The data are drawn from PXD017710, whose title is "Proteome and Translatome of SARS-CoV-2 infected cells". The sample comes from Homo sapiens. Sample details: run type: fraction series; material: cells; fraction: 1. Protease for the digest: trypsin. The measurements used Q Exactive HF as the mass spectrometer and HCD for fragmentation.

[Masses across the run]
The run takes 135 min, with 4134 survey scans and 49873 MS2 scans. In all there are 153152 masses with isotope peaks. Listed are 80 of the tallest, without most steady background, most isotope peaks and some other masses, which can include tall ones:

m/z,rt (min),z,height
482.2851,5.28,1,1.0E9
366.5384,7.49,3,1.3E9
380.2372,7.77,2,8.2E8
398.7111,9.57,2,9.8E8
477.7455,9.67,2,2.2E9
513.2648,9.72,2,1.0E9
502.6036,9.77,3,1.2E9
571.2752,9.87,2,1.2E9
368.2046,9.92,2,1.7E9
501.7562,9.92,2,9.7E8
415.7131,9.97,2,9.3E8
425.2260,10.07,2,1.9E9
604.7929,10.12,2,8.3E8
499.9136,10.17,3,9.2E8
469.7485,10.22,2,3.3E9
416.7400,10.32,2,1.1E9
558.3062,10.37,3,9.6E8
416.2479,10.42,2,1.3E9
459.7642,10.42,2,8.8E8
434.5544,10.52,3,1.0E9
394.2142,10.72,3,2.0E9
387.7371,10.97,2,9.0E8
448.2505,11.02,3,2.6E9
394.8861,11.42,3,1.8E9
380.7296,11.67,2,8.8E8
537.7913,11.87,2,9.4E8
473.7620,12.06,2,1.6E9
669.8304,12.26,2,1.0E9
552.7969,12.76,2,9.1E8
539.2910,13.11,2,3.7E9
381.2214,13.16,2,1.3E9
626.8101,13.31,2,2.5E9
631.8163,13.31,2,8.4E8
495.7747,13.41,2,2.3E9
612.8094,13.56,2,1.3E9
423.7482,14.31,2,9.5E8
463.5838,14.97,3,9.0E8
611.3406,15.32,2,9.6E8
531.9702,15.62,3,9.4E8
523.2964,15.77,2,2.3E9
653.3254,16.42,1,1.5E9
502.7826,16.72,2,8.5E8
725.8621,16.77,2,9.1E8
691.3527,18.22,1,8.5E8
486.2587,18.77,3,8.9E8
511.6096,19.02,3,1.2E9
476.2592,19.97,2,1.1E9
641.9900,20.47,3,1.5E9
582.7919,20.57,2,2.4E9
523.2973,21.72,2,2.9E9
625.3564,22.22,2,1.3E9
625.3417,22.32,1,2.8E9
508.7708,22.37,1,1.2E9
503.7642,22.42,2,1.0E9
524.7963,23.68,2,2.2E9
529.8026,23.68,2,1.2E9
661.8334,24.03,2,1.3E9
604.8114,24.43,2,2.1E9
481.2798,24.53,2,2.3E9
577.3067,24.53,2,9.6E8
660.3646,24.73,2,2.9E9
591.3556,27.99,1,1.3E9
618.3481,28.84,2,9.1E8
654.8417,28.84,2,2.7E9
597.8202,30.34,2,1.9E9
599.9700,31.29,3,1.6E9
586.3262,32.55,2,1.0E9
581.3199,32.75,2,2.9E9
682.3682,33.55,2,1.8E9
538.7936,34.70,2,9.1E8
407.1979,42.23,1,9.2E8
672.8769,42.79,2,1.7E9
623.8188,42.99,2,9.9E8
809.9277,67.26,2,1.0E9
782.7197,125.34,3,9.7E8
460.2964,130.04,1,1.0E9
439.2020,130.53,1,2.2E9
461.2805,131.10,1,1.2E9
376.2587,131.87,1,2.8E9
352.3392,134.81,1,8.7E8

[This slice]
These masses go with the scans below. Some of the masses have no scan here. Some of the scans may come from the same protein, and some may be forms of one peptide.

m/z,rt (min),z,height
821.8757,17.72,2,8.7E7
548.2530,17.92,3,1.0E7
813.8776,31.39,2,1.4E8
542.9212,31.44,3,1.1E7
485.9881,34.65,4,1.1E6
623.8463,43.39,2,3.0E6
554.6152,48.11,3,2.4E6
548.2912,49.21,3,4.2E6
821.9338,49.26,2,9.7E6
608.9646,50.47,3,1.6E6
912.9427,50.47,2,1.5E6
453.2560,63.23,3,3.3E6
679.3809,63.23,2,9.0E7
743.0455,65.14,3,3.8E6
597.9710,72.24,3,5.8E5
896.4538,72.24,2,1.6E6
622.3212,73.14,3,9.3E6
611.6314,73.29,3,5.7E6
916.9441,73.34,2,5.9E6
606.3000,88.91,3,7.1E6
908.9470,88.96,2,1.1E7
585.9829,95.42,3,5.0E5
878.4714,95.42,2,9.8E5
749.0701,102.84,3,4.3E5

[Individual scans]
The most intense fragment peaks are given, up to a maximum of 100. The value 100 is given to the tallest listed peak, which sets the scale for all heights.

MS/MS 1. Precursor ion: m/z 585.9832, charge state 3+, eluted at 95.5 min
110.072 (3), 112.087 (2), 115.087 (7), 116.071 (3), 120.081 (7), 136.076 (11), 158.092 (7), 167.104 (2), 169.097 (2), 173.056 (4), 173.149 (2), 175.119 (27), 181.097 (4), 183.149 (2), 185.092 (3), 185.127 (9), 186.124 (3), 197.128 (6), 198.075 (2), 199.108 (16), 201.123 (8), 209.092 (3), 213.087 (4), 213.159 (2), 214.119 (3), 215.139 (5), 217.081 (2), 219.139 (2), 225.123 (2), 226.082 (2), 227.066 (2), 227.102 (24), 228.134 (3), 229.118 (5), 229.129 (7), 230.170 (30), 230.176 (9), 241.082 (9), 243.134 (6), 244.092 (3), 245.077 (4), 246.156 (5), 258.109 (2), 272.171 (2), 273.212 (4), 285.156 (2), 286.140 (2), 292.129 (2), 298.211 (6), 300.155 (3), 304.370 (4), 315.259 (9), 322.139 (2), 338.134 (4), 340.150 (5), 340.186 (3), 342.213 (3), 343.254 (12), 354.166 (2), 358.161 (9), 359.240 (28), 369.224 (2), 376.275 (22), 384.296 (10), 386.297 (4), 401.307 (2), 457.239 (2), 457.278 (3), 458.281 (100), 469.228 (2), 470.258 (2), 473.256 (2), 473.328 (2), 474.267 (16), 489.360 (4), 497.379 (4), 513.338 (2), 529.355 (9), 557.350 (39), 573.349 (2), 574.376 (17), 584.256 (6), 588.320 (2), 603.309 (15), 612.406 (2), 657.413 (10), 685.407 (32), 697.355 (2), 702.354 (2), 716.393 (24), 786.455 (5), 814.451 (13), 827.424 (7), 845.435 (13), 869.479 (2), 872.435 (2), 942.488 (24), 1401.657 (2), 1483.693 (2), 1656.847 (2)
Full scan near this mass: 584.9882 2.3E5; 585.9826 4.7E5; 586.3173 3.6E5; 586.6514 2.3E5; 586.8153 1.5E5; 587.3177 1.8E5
Assigned peaks:
175.119	y1 +R
246.156	y2 +A
359.240	y3 +L
474.267	y4 +D
603.309	y5 +E
716.393	y6 +L
845.435	y7 +E
942.488	y8 +P
343.254	b1 +(+229.16)-I
458.281	b2 +D
557.350	b3 +V
685.407	b4 +Q
814.451	b5 +E
158.092	y1-NH3
229.129	y2-NH3
342.213	y3-NH3
457.239	y4-NH3
827.424	y7-H2O
315.259	a1
529.355	a3
657.413	a4
786.455	a5
185.127	internal LA
199.108	internal EP-CO
201.123	internal DL-CO
209.092	internal EP-H2O
215.139	internal EL-CO
217.081	internal ED-CO
225.123	internal EL-H2O
227.066	internal ED-H2O
227.102	internal EP
228.134	internal VQ
229.118	internal DL
243.134	internal EL
245.077	internal ED
258.109	internal QE
300.155	internal DLA
340.150	internal LED-H2O
340.186	internal PEL
358.161	internal LED
469.228	internal EPEL
584.256	internal PELED
112.087	immonium R-NH3
230.170	whole tag
ID: (+229.16)-IDVQEPELEDLAR
Assignment confidence: confident
Lower-ranked matches: none close
Source protein: RANBP2-like and GRIP domain-containing protein 5/6 (RGPD5, Q99666) (or a close relative)

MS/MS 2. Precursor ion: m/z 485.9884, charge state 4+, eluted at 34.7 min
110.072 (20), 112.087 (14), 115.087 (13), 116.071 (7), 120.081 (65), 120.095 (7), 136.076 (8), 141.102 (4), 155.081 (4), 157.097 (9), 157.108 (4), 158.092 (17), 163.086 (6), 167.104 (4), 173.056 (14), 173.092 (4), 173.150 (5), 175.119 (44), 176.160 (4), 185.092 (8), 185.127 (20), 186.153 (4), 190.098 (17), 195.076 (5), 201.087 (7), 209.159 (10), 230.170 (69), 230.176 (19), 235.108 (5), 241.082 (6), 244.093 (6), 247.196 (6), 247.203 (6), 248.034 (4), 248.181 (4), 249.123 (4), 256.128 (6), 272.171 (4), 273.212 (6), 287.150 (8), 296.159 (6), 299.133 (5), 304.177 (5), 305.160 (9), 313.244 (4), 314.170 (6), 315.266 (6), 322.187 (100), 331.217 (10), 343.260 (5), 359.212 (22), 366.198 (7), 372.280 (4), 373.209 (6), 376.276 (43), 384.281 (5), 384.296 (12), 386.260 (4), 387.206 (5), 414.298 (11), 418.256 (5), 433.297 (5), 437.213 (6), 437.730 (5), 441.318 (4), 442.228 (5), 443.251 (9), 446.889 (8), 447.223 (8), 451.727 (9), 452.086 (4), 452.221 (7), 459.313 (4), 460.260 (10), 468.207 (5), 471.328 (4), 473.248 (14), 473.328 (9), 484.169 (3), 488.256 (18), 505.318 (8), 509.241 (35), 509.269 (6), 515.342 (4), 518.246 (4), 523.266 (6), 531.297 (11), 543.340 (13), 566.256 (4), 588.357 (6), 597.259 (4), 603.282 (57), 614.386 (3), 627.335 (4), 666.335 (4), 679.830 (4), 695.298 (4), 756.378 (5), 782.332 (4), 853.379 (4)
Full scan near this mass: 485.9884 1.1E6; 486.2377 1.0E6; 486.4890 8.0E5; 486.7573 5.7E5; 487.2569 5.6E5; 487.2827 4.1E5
Assigned peaks:
175.119	y1 +R
322.187	y2 +F
437.213	y3 +D
566.256	y4 +E
695.298	y5 +E
782.332	y6 +S
518.246	y8(2+) +RP
446.889	y10(3+) +FR
359.212	b1 +(+229.16)-E
488.256	b2 +E
603.282	b3 +D
387.206	b7(3+)
157.108	y1-H2O
158.092	y1-NH3
304.177	y2-H2O
305.160	y2-NH3
509.241	y8-H2O(2+)
523.266	b6-NH3(2+)
679.830	b9-NH3(2+)
331.217	a1
460.260	a2
112.087	immonium R-NH3
120.081	immonium F
230.170	whole tag
447.223	y10(3+) M+1
ID: (+229.16)-EEDFRRPSEEDFR
Assignment confidence: confident
Lower-ranked matches: none close
Source protein: RNA-binding protein 12B (RBM12B, Q8IXT5)

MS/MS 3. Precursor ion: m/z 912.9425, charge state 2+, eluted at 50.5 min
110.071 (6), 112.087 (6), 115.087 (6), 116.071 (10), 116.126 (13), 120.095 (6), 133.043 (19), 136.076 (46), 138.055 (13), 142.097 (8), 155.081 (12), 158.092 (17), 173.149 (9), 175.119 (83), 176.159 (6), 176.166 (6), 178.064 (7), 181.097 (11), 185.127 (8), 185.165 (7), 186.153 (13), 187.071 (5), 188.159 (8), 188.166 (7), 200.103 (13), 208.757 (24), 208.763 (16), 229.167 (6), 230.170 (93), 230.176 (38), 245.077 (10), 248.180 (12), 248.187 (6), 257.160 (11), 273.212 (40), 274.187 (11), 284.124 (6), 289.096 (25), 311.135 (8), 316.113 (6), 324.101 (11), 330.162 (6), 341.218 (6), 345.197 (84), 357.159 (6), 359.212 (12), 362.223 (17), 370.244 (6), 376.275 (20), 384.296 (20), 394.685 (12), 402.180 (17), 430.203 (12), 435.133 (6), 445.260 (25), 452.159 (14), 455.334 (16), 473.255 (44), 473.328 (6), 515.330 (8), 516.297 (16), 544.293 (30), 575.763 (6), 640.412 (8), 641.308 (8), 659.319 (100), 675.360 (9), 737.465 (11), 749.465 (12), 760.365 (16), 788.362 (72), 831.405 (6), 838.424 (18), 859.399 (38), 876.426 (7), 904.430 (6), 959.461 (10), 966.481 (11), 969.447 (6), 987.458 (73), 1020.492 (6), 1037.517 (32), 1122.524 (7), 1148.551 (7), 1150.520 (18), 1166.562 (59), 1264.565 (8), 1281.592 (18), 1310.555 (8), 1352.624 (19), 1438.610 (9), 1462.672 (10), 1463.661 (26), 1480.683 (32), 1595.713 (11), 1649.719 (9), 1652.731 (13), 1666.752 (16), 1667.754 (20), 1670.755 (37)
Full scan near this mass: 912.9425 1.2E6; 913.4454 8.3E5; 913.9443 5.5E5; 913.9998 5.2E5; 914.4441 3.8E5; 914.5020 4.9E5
Assigned peaks:
175.119	y1 +R
274.187	y2 +V
515.330	y4 +QL
675.360	y5 +C(+57.02)
838.424	y6 +Y
966.481	y7 +Q
1037.517	y8 +A
1166.562	y9 +E
1281.592	y10 +D
1352.624	y11 +A
1480.683	y12 +Q
345.197	b1 +(+229.16)-D
473.255	b2 +Q
544.293	b3 +A
659.319	b4 +D
788.362	b5 +E
859.399	b6 +A
987.458	b7 +Q
1150.520	b8 +Y
1310.555	b9 +C(+57.02)
1438.610	b10 +Q
158.092	y1-NH3
257.160	y2-NH3
370.244	y3-NH3
1020.492	y8-NH3
1148.551	y9-H2O
1264.565	y10-NH3
1462.672	y12-H2O
1463.661	y12-NH3
969.447	b7-H2O
445.260	a2
516.297	a3
760.365	a5
831.405	a6
959.461	a7
1122.524	a8
904.430	parent-NH3(2+)
187.071	internal AD
200.103	internal QA
245.077	internal DE
289.096	internal C(+57.02)Q
316.113	internal ADE
324.101	internal YC(+57.02)
341.218	internal QLV
402.180	internal C(+57.02)QL
452.159	internal QYC(+57.02)
112.087	immonium R-NH3
133.043	immonium C(cam)
136.076	immonium Y
230.170	whole tag
ID: (+229.16)-DQADEAQYC(+57.02)QLVR
Assignment confidence: confident
Lower-ranked matches: none close
Source protein: Branched-chain alpha-ketoacid dehydrogenase kinase (BCKDK, O14874)

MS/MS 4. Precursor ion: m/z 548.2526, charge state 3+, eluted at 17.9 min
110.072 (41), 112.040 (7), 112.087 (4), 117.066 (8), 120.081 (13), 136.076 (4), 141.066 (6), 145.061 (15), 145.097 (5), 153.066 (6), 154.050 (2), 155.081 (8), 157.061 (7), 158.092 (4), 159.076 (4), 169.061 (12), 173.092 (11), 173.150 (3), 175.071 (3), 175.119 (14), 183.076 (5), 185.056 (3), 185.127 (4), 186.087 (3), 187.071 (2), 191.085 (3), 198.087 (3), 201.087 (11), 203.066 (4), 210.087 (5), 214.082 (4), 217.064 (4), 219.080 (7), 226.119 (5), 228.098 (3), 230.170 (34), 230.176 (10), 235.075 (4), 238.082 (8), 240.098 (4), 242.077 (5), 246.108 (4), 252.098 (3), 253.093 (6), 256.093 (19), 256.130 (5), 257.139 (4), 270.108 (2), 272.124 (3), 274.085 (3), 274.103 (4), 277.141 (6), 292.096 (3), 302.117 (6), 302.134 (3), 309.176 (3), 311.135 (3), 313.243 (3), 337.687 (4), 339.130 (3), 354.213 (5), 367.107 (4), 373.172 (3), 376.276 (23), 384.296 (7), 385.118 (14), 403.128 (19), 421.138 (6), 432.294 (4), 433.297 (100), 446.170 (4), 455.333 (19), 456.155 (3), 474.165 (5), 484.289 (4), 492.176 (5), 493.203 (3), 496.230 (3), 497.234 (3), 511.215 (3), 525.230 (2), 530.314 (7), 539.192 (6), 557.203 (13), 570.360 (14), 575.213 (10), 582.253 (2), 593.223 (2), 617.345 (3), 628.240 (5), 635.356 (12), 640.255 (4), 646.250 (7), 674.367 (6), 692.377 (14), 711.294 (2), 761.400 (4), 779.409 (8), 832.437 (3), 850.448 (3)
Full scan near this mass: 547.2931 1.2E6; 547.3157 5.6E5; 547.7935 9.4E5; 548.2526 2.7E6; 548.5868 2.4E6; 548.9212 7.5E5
Assigned peaks:
376.276	y1 +K(+229.16)
433.297	y2 +G
635.356	y4 +SD
692.377	y5 +G
779.409	y6 +S
850.448	y7 +A
187.071	b2 +(+42.01)-SG
274.103	b3 +S
421.138	b4 +M(+15.99)
492.176	b5 +A
593.223	b6 +T
530.314	y3-H2O
617.345	y4-H2O
309.176	y4-H2O(2+)
674.367	y5-H2O
337.687	y5-H2O(2+)
761.400	y6-H2O
832.437	y7-H2O
169.061	b2-H2O
256.093	b3-H2O
403.128	b4-H2O
474.165	b5-H2O
575.213	b6-H2O
646.250	b7-H2O
159.076	a2
246.108	a3
272.124	internal AEA
274.085	internal GSM(+15.99)-H2O
292.096	internal GSM(+15.99)
302.134	internal TAE
373.172	internal ATAE
230.170	whole tag
ID: (+42.01)-SGSM(+15.99)ATAEASGSDGK(+229.16)
Assignment confidence: confident
Lower-ranked matches: none close
Source protein: Cytochrome b5 type B (CYB5B, O43169)

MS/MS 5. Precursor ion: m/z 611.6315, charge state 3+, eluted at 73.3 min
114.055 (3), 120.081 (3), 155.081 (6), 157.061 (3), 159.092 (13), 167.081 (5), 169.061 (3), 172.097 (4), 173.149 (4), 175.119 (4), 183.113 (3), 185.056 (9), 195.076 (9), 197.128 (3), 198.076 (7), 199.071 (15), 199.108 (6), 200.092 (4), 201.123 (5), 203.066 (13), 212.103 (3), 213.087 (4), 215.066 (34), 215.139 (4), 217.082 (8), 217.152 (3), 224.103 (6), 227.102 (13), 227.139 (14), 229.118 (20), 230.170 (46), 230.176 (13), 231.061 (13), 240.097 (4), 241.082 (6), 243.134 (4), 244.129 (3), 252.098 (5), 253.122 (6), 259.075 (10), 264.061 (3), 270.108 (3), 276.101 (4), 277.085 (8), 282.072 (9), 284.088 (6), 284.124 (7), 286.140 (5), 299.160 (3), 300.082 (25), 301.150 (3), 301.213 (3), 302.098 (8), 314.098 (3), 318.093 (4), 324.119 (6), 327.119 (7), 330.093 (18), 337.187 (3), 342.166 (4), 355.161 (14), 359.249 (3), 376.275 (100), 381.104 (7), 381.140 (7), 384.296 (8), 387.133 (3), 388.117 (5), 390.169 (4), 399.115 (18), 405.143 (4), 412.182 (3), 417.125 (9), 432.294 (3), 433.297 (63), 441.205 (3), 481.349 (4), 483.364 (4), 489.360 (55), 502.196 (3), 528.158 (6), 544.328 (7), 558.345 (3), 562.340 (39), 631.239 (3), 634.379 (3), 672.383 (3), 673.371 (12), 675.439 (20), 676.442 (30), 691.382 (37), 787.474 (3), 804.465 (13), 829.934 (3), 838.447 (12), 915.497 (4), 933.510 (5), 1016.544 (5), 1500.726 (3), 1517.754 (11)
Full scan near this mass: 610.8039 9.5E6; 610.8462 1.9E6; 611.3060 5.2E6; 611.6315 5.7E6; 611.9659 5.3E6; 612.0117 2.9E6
Assigned peaks:
376.275	y1 +K(+229.16)
433.297	y2 +G
217.152	y2(2+)
562.340	y3 +E
691.382	y4 +E
804.465	y5 +L
933.510	y6 +E
114.055	b1 +(+42.01)-A
227.139	b2 +L
342.166	b3 +D
359.249	y1-NH3
544.328	y3-H2O
673.371	y4-H2O
337.187	y4-H2O(2+)
915.497	y6-H2O
1016.544	y7-CH4SO
270.108	internal DGP
284.124	internal GPE
286.140	internal LDG
355.161	internal PEQ
387.133	internal EQM(+15.99)-H2O
390.169	internal M(+15.99)EL
405.143	internal EQM(+15.99)
412.182	internal GPEQ
502.196	internal PEQM(+15.99)
631.239	internal PEQM(+15.99)E
230.170	whole tag
ID: (+42.01)-ALDGPEQM(+15.99)ELEEGK(+229.16)
Assignment confidence: confident
Lower-ranked matches: none close
Source protein: 26S proteasome regulatory subunit 8 (PSMC5, P62195)

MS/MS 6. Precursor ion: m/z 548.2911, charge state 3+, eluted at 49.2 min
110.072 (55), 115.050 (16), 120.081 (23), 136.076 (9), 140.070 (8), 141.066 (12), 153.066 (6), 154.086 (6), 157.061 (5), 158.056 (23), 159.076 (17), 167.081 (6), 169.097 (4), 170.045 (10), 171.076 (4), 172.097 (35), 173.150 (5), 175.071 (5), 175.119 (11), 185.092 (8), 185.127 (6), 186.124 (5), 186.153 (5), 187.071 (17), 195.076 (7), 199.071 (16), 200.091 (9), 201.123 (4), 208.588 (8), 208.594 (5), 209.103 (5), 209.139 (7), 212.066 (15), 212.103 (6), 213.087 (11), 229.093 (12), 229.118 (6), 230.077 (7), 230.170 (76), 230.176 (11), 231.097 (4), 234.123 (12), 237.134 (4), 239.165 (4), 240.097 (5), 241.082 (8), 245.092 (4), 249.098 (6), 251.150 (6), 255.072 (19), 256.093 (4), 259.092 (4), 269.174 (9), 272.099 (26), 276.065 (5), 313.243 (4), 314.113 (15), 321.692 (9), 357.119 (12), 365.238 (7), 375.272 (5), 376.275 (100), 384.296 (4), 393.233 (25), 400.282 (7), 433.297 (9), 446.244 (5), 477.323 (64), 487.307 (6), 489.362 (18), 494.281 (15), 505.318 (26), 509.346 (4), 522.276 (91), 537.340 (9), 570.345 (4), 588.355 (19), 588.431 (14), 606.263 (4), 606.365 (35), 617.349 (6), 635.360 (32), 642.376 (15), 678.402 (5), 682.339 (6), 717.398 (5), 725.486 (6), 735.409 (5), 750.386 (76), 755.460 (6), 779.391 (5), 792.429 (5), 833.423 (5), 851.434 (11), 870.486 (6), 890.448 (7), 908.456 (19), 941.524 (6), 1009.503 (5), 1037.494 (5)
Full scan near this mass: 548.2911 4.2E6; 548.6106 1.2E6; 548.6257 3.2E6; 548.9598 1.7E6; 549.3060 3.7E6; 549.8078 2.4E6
Assigned peaks:
376.275	y1 +K(+229.16)
477.323	y2 +T
239.165	y2(2+)
606.365	y3 +E
735.409	y4 +E
792.429	y5 +G
393.233	b1 +(+229.16)-Y
522.276	b2 +E
635.360	b3 +I
750.386	b4 +D
851.434	b5 +T
908.456	b6 +G
1037.494	b7 +E
588.355	y3-H2O
717.398	y4-H2O
617.349	b3-H2O
833.423	b5-H2O
890.448	b6-H2O
365.238	a1
494.281	a2
1009.503	a7
136.076	immonium Y
230.170	whole tag
ID: (+229.16)-YEIDTGEETK(+229.16)
Assignment confidence: confident
Lower-ranked matches: none close
Source protein: Heat shock 70 kDa protein 14 (HSPA14, Q0VDF9)

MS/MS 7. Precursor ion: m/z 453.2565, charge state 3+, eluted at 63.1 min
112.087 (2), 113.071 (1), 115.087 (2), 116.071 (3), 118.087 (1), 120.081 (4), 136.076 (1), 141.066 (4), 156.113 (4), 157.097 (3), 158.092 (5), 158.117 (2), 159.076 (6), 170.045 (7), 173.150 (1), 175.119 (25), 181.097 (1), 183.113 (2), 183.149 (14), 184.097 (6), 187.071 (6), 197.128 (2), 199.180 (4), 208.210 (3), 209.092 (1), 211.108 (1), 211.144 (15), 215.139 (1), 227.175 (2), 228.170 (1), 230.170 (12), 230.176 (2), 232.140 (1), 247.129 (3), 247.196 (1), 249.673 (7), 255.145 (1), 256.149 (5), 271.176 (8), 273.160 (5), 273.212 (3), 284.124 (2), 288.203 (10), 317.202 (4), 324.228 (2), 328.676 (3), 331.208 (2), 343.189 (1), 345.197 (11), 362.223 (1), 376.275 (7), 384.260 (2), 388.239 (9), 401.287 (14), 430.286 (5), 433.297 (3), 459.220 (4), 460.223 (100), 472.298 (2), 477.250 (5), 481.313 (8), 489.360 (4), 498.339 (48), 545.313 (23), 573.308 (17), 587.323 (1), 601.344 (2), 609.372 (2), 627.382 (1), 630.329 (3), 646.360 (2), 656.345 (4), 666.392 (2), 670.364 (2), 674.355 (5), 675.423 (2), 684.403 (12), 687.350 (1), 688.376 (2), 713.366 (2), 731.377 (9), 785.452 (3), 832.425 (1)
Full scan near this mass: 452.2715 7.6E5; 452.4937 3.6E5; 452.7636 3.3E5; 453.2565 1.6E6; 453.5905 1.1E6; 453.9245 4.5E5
Assigned peaks:
175.119	y1 +R
288.203	y2 +I
401.287	y3 +L
498.339	y4 +P
249.673	y4(2+)
627.382	y5 +E
684.403	y6 +G
785.452	y7 +T
345.197	b1 +(+229.16)-D
460.223	b2 +D
573.308	b3 +I
674.355	b4 +T
731.377	b5 +G
158.092	y1-NH3
271.176	y2-NH3
384.260	y3-NH3
481.313	y4-NH3
609.372	y5-H2O
666.392	y6-H2O
656.345	b4-H2O
713.366	b5-H2O
317.202	a1
545.313	a3
646.360	a4
141.066	internal TG-H2O
159.076	internal TG
183.149	internal PL-CO
187.071	internal GE
197.128	internal IT-H2O
199.180	internal LI-CO
211.144	internal PL
215.139	internal IT
227.175	internal LI
284.124	internal GEP
324.228	internal PLI
112.087	immonium R-NH3
230.170	whole tag
ID: (+229.16)-DDITGEPLIR
Assignment confidence: confident
Lower-ranked matches: none close
Source protein: Adenylate kinase 2, mitochondrial (AK2, P54819)

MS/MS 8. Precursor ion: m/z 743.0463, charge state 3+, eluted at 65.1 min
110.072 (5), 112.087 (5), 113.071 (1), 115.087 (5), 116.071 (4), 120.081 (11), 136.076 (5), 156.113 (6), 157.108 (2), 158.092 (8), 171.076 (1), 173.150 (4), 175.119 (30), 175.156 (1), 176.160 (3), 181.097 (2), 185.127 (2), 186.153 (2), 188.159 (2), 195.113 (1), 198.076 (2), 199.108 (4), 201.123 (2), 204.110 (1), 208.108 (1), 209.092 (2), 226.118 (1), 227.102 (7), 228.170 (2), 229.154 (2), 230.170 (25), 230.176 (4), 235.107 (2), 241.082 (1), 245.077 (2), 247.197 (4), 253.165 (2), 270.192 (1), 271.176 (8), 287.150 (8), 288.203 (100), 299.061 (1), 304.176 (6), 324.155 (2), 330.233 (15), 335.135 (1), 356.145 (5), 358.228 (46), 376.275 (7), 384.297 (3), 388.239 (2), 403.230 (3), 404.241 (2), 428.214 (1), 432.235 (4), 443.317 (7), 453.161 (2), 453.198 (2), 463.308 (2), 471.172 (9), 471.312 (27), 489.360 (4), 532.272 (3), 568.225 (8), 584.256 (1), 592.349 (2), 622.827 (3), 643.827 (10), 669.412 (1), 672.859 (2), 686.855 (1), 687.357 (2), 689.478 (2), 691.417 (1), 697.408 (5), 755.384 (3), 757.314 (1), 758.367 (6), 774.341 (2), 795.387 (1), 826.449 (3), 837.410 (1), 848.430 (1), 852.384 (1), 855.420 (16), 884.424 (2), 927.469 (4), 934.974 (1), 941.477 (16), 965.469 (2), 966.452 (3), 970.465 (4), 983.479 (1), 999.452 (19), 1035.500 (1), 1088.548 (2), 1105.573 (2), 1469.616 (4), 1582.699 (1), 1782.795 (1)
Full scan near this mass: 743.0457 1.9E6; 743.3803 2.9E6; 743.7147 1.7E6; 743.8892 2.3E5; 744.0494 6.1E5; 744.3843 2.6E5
Assigned peaks:
175.119	y1 +R
288.203	y2 +L
403.230	y3 +D
532.272	y4 +E
758.367	y6 +PE
855.420	y7 +P
428.214	y7(2+)
983.479	y8 +Q
643.827	y10(2+) +FR
358.228	b1 +(+229.16)-Q
471.312	b2 +L
697.408	b4 +PE
826.449	b5 +E
941.477	b6 +D
1088.548	b7 +F
622.827	b8(2+) +R
686.855	b9(2+) +Q
848.430	b12(2+) +PPE
970.465	b14(2+) +ED
157.108	y1-H2O
158.092	y1-NH3
270.192	y2-H2O
271.176	y2-NH3
837.410	y7-H2O
965.469	y8-H2O
966.452	y8-NH3
330.233	a1
443.317	a2
669.412	a4
195.113	internal PP
199.108	internal PE-CO
209.092	internal PE-H2O
226.118	internal QP
227.102	internal PE
245.077	internal ED
304.176	internal FR
324.155	internal PPE
356.145	internal PEE
432.235	internal FRQ
453.198	internal PPEE
471.172	internal PEED
568.225	internal PPEED
584.256	internal PEEDL
774.341	internal PEEDFR
112.087	immonium R-NH3
120.081	immonium F
230.170	whole tag
687.357	b9(2+) M+1
ID: (+229.16)-QLPEEDFRQPPEEDLR
Assignment confidence: confident
Lower-ranked matches: none close
Source protein: RNA-binding protein 12B (RBM12B, Q8IXT5)

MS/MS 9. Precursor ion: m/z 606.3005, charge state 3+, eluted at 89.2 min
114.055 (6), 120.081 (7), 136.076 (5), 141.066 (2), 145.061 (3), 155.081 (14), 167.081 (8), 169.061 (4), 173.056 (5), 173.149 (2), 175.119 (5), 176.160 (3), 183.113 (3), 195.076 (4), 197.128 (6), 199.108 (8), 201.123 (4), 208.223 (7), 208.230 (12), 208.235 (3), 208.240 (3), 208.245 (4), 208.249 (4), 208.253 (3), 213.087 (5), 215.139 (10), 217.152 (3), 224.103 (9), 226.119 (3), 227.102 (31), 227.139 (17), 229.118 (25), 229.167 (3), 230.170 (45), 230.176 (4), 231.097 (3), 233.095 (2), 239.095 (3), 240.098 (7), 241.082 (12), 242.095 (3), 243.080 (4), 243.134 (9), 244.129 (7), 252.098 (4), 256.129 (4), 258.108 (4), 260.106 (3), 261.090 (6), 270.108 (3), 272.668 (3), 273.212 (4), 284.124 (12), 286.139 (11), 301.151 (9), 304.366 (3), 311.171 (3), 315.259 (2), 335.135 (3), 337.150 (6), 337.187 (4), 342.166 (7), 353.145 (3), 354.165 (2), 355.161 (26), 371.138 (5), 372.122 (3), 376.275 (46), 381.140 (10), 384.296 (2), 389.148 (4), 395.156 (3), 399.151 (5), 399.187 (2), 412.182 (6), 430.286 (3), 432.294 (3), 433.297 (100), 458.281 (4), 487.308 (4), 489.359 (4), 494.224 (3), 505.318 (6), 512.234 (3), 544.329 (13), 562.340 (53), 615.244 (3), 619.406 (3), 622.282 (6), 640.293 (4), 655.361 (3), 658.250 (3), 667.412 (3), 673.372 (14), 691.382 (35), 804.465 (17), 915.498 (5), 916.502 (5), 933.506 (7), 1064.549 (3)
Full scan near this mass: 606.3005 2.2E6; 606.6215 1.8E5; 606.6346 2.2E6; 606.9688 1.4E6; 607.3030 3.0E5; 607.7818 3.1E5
Compared with scan 5, the neutral mass is about 15.99 Da lighter. The peaks in common include scan 5's b3, y1, y2, y2(2+), y3, y4, y5 and y6.
Assigned peaks:
376.275	y1 +K(+229.16)
433.297	y2 +G
217.152	y2(2+)
562.340	y3 +E
691.382	y4 +E
804.465	y5 +L
933.506	y6 +E
1064.549	y7 +M
114.055	b1 +(+42.01)-A
227.139	b2 +L
342.166	b3 +D
399.187	b4 +G
544.329	y3-H2O
272.668	y3-H2O(2+)
673.372	y4-H2O
337.187	y4-H2O(2+)
915.498	y6-H2O
270.108	internal DGP
284.124	internal GPE
286.139	internal LDG
337.150	internal PEQ-H2O
355.161	internal PEQ
371.138	internal EQM-H2O
389.148	internal EQM
399.151	internal DGPE
412.182	internal GPEQ
615.244	internal PEQME
230.170	whole tag
916.502	y6-H2O M+1
ID: (+42.01)-ALDGPEQMELEEGK(+229.16)
Assignment confidence: confident
Lower-ranked matches: none close
Source protein: 26S proteasome regulatory subunit 8 (PSMC5, P62195)

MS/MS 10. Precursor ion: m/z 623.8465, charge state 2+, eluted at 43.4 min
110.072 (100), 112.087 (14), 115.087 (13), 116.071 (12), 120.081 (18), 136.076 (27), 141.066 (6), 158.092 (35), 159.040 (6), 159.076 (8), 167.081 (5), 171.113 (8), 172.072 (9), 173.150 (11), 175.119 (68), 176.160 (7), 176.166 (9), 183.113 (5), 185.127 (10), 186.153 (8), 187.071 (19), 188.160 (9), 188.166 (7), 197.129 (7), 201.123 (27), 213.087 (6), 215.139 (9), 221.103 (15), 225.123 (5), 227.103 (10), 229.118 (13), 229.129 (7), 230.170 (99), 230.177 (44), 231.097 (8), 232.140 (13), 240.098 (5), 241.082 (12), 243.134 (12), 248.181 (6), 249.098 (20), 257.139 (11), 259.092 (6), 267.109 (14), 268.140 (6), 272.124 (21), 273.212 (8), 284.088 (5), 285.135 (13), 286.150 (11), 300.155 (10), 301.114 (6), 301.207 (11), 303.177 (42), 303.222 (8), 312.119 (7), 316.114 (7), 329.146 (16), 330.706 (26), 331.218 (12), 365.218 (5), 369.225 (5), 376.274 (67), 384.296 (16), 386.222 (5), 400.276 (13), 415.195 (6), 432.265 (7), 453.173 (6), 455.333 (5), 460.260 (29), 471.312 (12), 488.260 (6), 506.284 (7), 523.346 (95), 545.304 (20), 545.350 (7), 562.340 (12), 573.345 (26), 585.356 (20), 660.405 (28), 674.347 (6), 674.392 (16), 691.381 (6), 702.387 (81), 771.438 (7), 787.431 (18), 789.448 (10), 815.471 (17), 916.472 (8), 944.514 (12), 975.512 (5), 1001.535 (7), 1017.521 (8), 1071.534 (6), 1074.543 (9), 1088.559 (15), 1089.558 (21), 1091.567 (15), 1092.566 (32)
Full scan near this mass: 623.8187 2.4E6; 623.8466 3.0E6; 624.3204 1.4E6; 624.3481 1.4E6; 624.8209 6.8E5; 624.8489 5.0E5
Assigned peaks:
175.119	y1 +R
303.177	y3 +GA
545.304	y5 +IE
674.347	y6 +E
787.431	y7 +L
916.472	y8 +E
331.218	b1 +(+229.16)-T
460.260	b2 +E
573.345	b3 +L
702.387	b4 +E
815.471	b5 +I
944.514	b6 +E
1001.535	b7 +G
158.092	y1-NH3
229.129	y2-NH3
286.150	y3-NH3
415.195	y4-NH3
303.222	a1
432.265	a2
545.350	a3
674.392	a4
300.155	internal IEG
112.087	immonium R-NH3
230.170	whole tag
ID: (+229.16)-TELEIEGAR
Assignment confidence: confident
Lower-ranked matches: none close
Source protein: Protein mono-ADP-ribosyltransferase PARP9 (PARP9, Q8IXQ6)

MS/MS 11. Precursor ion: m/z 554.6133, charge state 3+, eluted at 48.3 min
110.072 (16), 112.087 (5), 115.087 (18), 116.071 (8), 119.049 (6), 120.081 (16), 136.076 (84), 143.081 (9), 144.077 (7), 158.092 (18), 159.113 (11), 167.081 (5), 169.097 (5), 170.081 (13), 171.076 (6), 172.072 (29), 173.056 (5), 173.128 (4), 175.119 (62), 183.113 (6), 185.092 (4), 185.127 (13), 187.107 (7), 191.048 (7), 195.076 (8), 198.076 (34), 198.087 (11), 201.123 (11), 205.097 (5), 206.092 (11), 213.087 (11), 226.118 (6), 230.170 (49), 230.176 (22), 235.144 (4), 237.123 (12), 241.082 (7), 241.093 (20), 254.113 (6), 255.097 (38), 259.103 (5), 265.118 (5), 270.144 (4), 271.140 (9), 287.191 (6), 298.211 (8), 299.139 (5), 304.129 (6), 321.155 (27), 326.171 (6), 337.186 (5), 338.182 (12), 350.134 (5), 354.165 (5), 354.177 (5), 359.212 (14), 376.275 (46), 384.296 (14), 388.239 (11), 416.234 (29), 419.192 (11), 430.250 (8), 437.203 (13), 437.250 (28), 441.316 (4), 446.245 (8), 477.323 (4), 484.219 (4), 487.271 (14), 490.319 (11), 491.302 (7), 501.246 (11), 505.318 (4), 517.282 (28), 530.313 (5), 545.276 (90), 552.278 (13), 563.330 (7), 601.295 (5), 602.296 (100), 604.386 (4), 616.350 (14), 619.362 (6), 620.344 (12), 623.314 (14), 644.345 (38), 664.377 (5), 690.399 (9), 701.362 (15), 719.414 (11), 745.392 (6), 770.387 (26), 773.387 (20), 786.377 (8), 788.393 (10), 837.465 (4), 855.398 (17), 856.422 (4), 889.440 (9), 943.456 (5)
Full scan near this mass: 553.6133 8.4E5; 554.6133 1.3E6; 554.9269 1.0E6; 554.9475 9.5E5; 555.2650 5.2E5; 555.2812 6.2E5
Assigned peaks:
175.119	y1 +R
338.182	y2 +Y
501.246	y3 +Y
602.296	y4 +T
701.362	y5 +V
788.393	y6 +S
889.440	y7 +T
287.191	b1 +(+229.16)-G
416.234	b2 +Q(+0.98)
545.276	b3 +E
644.345	b4 +V
773.387	b5 +E
158.092	y1-NH3
321.155	y2-NH3
484.219	y3-NH3
770.387	y6-H2O
856.422	b6-H2O
943.456	b7-H2O
388.239	a2
517.282	a3
616.350	a4
745.392	a5
159.113	internal SV-CO
169.097	internal SV-H2O
173.128	internal VT-CO
183.113	internal VT-H2O
187.107	internal SV
201.123	internal VT
237.123	internal TY-CO
265.118	internal TY
112.087	immonium R-NH3
136.076	immonium Y
230.170	whole tag
ID: (+229.16)-GQ(+0.98)EVETSVTYYR
Assignment confidence: confident
Lower-ranked matches: none close
Source protein: Cytochrome b5 type B (CYB5B, O43169)

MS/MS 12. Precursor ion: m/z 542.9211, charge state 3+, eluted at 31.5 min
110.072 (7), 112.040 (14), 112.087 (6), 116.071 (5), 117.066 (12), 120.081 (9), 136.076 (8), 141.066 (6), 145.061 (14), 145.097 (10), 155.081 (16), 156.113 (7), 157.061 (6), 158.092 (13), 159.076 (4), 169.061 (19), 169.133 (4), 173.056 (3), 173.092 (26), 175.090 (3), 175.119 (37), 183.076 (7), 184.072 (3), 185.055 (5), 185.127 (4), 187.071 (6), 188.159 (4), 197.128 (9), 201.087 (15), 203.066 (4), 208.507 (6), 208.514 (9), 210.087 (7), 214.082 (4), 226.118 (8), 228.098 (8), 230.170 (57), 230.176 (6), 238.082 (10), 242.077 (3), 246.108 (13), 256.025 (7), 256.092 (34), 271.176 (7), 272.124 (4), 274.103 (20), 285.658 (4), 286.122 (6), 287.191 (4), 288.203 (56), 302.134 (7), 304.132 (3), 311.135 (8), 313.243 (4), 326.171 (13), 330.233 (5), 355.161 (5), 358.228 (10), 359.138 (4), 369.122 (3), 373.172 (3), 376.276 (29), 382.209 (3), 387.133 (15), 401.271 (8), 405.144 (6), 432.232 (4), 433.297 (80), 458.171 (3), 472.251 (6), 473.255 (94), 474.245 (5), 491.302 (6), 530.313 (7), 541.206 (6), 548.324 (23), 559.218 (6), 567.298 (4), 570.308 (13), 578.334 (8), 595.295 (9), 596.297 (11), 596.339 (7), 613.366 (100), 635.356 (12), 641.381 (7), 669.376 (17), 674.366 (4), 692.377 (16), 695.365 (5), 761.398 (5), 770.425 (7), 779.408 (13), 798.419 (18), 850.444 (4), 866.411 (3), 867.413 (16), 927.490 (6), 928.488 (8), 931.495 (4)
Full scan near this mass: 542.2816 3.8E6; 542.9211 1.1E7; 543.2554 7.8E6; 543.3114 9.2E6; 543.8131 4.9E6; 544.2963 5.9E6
Compared with scan 4, the neutral mass is about 15.99 Da lighter. Recurring here: that scan's b2, b3, y1, y2, y4, y5, y6 and y7. Shifted by that mass: scan 4's b4 to 405.144.
Assigned peaks:
376.276	y1 +K(+229.16)
433.297	y2 +G
548.324	y3 +D
635.356	y4 +S
692.377	y5 +G
779.408	y6 +S
850.444	y7 +A
187.071	b2 +(+42.01)-SG
274.103	b3 +S
405.144	b4 +M
530.313	y3-H2O
674.366	y5-H2O
761.398	y6-H2O
169.061	b2-H2O
256.092	b3-H2O
387.133	b4-H2O
458.171	b5-H2O
559.218	b6-H2O
159.076	a2
246.108	a3
272.124	internal AEA
286.122	internal MAT-H2O
302.134	internal TAE
304.132	internal MAT
373.172	internal ATAE
230.170	whole tag
ID: (+42.01)-SGSMATAEASGSDGK(+229.16)
Assignment confidence: confident
Lower-ranked matches: none close
Source protein: Cytochrome b5 type B (CYB5B, O43169)

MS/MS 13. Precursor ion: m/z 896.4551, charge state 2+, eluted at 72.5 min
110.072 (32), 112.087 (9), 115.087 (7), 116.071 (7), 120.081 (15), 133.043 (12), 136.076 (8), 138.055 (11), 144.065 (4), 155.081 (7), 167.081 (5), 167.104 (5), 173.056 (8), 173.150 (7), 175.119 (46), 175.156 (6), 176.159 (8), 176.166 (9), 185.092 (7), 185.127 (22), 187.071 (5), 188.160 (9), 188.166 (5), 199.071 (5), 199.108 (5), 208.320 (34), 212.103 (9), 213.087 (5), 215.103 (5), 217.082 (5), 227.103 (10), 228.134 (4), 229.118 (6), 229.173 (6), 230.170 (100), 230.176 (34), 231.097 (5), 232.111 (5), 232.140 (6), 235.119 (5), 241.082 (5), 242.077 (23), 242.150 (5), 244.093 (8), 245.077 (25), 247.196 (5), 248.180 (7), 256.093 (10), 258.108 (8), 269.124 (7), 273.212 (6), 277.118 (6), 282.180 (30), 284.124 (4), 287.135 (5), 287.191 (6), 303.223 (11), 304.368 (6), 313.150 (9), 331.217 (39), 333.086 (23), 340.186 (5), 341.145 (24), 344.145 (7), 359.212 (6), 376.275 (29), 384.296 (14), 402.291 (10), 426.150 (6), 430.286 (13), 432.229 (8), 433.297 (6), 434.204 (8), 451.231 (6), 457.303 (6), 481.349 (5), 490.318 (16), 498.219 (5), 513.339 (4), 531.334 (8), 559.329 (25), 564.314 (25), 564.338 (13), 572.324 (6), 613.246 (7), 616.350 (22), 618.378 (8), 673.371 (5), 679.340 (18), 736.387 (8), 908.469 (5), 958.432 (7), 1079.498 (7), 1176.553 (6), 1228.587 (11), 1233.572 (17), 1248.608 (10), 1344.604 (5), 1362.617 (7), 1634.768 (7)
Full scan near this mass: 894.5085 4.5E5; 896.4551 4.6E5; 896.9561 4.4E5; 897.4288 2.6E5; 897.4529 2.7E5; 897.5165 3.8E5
Assigned peaks:
175.119	y1 +R
451.231	y3 +FE
564.314	y4 +I
679.340	y5 +D
1079.498	y9
1176.553	y10 +P
1233.572	y11 +G
1362.617	y12 +Q(+0.98)
331.217	b1 +(+229.16)-T
430.286	b2 +V
559.329	b3 +Q(+0.98)
616.350	b4 +G
1228.587	b10
287.135	y2-NH3
434.204	y3-NH3
1344.604	y12-H2O
303.223	a1
402.291	a2
531.334	a3
284.124	internal Q(+0.98)GP
344.145	internal DDI
498.219	internal PPTSD
613.246	internal PPTSDD
112.087	immonium R-NH3
120.081	immonium F
230.170	whole tag
ID: (+229.16)-TVQ(+0.98)GPPTSDDIFER
Assignment confidence: confident
Lower-ranked matches: none close
Source protein: Ornithine aminotransferase, mitochondrial (OAT, P04181)

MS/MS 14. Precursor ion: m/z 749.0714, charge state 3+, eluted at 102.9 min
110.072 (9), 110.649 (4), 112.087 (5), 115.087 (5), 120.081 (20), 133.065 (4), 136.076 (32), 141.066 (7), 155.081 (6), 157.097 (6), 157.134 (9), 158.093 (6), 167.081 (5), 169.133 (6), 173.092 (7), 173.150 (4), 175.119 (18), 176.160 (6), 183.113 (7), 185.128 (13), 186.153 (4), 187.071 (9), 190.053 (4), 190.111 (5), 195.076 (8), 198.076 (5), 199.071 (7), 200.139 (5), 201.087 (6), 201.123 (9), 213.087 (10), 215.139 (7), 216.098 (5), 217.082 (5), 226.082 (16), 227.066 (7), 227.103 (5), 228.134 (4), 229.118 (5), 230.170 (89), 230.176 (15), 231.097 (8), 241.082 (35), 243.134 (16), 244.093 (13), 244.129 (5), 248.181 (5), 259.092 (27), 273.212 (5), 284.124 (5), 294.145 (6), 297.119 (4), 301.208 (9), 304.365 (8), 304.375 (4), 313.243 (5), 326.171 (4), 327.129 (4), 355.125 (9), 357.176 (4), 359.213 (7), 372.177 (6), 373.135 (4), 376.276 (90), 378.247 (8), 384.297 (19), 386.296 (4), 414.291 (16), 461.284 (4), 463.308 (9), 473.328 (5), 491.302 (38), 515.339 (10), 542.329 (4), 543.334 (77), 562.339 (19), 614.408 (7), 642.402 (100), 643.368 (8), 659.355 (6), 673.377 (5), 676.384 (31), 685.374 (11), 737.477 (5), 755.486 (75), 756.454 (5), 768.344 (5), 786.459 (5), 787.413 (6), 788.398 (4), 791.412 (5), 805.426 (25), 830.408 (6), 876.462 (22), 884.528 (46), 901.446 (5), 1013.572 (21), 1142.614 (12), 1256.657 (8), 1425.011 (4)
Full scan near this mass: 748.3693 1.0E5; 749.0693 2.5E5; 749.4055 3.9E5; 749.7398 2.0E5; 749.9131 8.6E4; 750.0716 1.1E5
Assigned peaks:
376.276	y1 +K(+229.16)
491.302	y2 +D
562.339	y3 +A
676.384	y4 +N
805.426	y5 +E
876.462	y6 +A
301.208	b1 +(+229.16)-A
414.291	b2 +L
543.334	b3 +E
642.402	b4 +V
755.486	b5 +L
884.528	b6 +E
1013.572	b7 +E
1142.614	b8 +E
1256.657	b9 +N
659.355	y4-NH3
787.413	y5-H2O
788.398	y5-NH3
737.477	b5-H2O
273.212	a1
386.296	a2
515.339	a3
614.408	a4
157.134	internal LA-CO
173.092	internal AE-CO
185.128	internal LA
187.071	internal AD
200.139	internal NL-CO
201.087	internal AE
201.123	internal EV-CO
215.139	internal LE-CO
216.098	internal EN-CO
226.082	internal EN-H2O
228.134	internal NL
229.118	internal EV
231.097	internal EE-CO
241.082	internal EE-H2O
243.134	internal LE
244.093	internal EN
259.092	internal EE
355.125	internal EEN-H2O
357.176	internal ENL
372.177	internal LEE
373.135	internal EEN
230.170	whole tag
ID: (+229.16)-ALEVLEEENLAENADK(+229.16)
Assignment confidence: confident
Lower-ranked matches: none close
Source protein: Ornithine aminotransferase, mitochondrial (OAT, P04181)

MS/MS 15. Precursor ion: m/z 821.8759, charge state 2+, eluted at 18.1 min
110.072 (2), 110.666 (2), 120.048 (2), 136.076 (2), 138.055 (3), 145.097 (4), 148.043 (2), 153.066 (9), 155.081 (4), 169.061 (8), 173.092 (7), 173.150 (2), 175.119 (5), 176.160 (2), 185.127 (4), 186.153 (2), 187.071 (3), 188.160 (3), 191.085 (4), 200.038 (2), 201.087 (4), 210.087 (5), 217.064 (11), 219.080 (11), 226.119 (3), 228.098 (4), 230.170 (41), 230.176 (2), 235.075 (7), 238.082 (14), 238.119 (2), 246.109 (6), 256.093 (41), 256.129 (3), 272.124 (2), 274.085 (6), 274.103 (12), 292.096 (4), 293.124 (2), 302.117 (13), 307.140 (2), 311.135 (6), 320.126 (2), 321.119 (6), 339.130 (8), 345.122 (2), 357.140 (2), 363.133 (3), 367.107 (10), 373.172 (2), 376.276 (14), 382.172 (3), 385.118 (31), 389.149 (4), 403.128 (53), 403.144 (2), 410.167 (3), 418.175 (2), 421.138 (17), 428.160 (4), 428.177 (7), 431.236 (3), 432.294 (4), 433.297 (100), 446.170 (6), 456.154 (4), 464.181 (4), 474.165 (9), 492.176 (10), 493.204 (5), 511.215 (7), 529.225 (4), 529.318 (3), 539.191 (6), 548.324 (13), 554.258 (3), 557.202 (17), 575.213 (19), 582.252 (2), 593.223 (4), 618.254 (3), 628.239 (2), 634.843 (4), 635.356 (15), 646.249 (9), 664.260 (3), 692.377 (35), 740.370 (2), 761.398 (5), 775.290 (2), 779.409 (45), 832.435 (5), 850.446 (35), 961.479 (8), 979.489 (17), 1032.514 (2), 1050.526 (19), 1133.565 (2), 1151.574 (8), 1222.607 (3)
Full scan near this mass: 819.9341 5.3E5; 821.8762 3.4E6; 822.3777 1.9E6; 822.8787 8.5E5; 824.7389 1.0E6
Same neutral mass as scan 4, in a different charge state and at about the same time. Shared peaks include scan 4's b5, b6, y1, y2, y4, y5, y6 and y7.
Assigned peaks:
376.276	y1 +K(+229.16)
433.297	y2 +G
548.324	y3 +D
635.356	y4 +S
692.377	y5 +G
779.409	y6 +S
850.446	y7 +A
979.489	y8 +E
1050.526	y9 +A
1151.574	y10 +T
1222.607	y11 +A
187.071	b2 +(+42.01)-SG
274.103	b3 +S
421.138	b4 +M(+15.99)
492.176	b5 +A
593.223	b6 +T
664.260	b7 +A
761.398	y6-H2O
832.435	y7-H2O
961.479	y8-H2O
1032.514	y9-H2O
1133.565	y10-H2O
169.061	b2-H2O
256.093	b3-H2O
357.140	b4-CH4SO
403.128	b4-H2O
428.177	b5-CH4SO
474.165	b5-H2O
529.225	b6-CH4SO
575.213	b6-H2O
646.249	b7-H2O
775.290	b8-H2O
246.109	a3
464.181	a5
145.097	internal AT-CO
155.081	internal AT-H2O
173.092	internal AT
191.085	internal M(+15.99)A-CO
201.087	internal AE
217.064	internal SM(+15.99)-H2O
219.080	internal M(+15.99)A
235.075	internal SM(+15.99)
272.124	internal AEA
274.085	internal GSM(+15.99)-H2O
292.096	internal GSM(+15.99)
302.117	internal M(+15.99)AT-H2O
320.126	internal M(+15.99)AT
363.133	internal GSM(+15.99)A
373.172	internal ATAE
230.170	whole tag
ID: (+42.01)-SGSM(+15.99)ATAEASGSDGK(+229.16)
Assignment confidence: confident
Lower-ranked matches: none close
Source protein: Cytochrome b5 type B (CYB5B, O43169)

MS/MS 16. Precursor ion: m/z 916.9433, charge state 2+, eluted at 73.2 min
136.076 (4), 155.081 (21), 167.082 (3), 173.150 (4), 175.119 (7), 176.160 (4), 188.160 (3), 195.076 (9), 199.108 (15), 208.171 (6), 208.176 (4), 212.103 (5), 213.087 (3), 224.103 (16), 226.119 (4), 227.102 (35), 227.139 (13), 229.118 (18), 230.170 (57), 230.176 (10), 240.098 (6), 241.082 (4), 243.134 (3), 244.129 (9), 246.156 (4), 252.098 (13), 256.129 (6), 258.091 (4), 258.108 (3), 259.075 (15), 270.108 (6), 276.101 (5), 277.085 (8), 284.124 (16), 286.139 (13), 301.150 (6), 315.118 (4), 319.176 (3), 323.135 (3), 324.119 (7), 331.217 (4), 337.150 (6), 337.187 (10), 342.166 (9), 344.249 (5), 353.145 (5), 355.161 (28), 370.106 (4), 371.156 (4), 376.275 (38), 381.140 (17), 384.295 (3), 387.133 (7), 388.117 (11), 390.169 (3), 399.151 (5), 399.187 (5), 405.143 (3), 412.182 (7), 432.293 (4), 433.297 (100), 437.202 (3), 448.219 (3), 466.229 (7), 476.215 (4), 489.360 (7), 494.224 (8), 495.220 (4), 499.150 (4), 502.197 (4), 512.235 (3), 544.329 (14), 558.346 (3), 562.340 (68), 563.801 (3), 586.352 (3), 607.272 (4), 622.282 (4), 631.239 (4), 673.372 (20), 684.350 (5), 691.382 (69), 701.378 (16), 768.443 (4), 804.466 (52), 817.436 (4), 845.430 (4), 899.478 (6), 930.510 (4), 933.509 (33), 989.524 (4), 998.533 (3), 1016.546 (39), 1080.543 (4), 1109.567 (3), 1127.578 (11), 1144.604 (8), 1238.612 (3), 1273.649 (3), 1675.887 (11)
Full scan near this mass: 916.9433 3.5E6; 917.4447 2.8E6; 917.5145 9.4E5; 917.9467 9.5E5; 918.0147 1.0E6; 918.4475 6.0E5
Same neutral mass as scan 5, in a different charge state and at about the same time. Shared peaks include that scan's b2, b3, y1, y2, y3, y4, y5 and y6.
Assigned peaks:
376.275	y1 +K(+229.16)
433.297	y2 +G
562.340	y3 +E
691.382	y4 +E
804.466	y5 +L
933.509	y6 +E
1080.543	y7 +M(+15.99)
227.139	b2 +(+42.01)-AL
342.166	b3 +D
399.187	b4 +G
544.329	y3-H2O
673.372	y4-H2O
1016.546	y7-CH4SO
1144.604	y8-CH4SO
1273.649	y9-CH4SO
607.272	b6-H2O
270.108	internal DGP
284.124	internal GPE
286.139	internal LDG
337.150	internal PEQ-H2O
355.161	internal PEQ
387.133	internal EQM(+15.99)-H2O
390.169	internal M(+15.99)EL
399.151	internal DGPE
405.143	internal EQM(+15.99)
412.182	internal GPEQ
502.197	internal PEQM(+15.99)
631.239	internal PEQM(+15.99)E
230.170	whole tag
ID: (+42.01)-ALDGPEQM(+15.99)ELEEGK(+229.16)
Assignment confidence: confident
Lower-ranked matches: none close
Source protein: 26S proteasome regulatory subunit 8 (PSMC5, P62195)

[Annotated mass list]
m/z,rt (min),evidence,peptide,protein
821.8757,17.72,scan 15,(+42.01)-SGSM(+15.99)ATAEASGSDGK(+229.16),CYB5B
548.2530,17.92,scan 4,(+42.01)-SGSM(+15.99)ATAEASGSDGK(+229.16),CYB5B
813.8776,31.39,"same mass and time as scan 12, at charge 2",(+42.01)-SGSMATAEASGSDGK(+229.16),CYB5B
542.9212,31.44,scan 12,(+42.01)-SGSMATAEASGSDGK(+229.16),CYB5B
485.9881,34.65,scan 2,(+229.16)-EEDFRRPSEEDFR,RBM12B
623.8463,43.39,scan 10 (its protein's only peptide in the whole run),(+229.16)-TELEIEGAR,PARP9 (rests on one peptide)
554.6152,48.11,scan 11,(+229.16)-GQ(+0.98)EVETSVTYYR,CYB5B
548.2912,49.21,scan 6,(+229.16)-YEIDTGEETK(+229.16),HSPA14
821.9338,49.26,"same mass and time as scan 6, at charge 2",(+229.16)-YEIDTGEETK(+229.16),HSPA14
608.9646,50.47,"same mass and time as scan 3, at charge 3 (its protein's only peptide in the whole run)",(+229.16)-DQADEAQYC(+57.02)QLVR,BCKDK (rests on one peptide)
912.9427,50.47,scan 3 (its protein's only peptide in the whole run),(+229.16)-DQADEAQYC(+57.02)QLVR,BCKDK (rests on one peptide)
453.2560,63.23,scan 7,(+229.16)-DDITGEPLIR,AK2
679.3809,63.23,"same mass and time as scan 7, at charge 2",(+229.16)-DDITGEPLIR,AK2
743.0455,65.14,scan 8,(+229.16)-QLPEEDFRQPPEEDLR,RBM12B
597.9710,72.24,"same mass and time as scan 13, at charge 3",(+229.16)-TVQ(+0.98)GPPTSDDIFER,OAT
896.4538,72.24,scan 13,(+229.16)-TVQ(+0.98)GPPTSDDIFER,OAT
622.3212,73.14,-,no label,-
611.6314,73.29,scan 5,(+42.01)-ALDGPEQM(+15.99)ELEEGK(+229.16),PSMC5
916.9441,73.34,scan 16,(+42.01)-ALDGPEQM(+15.99)ELEEGK(+229.16),PSMC5
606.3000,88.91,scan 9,(+42.01)-ALDGPEQMELEEGK(+229.16),PSMC5
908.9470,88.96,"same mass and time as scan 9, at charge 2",(+42.01)-ALDGPEQMELEEGK(+229.16),PSMC5
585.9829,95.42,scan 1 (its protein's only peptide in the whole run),(+229.16)-IDVQEPELEDLAR,RGPD5 (or a close relative) (rests on one peptide)
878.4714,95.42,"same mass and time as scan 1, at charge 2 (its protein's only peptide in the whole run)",(+229.16)-IDVQEPELEDLAR,RGPD5 (or a close relative) (rests on one peptide)
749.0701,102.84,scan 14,(+229.16)-ALEVLEEENLAENADK(+229.16),OAT

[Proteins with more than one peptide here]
- Scans 2 and 8: 2 peptides of RNA-binding protein 12B (RBM12B, Q8IXT5). These scans cover residues 584-596 and 645-660 of its 1001 residues.
- Scans 4, 11, 12 and 15: 2 peptides of Cytochrome b5 type B (CYB5B, O43169). These scans cover residues 2-28 of its 150 residues.
- Scans 13 and 14: 2 peptides of Ornithine aminotransferase, mitochondrial (OAT, P04181). These scans cover residues 33-46 and 336-351 of its 439 residues.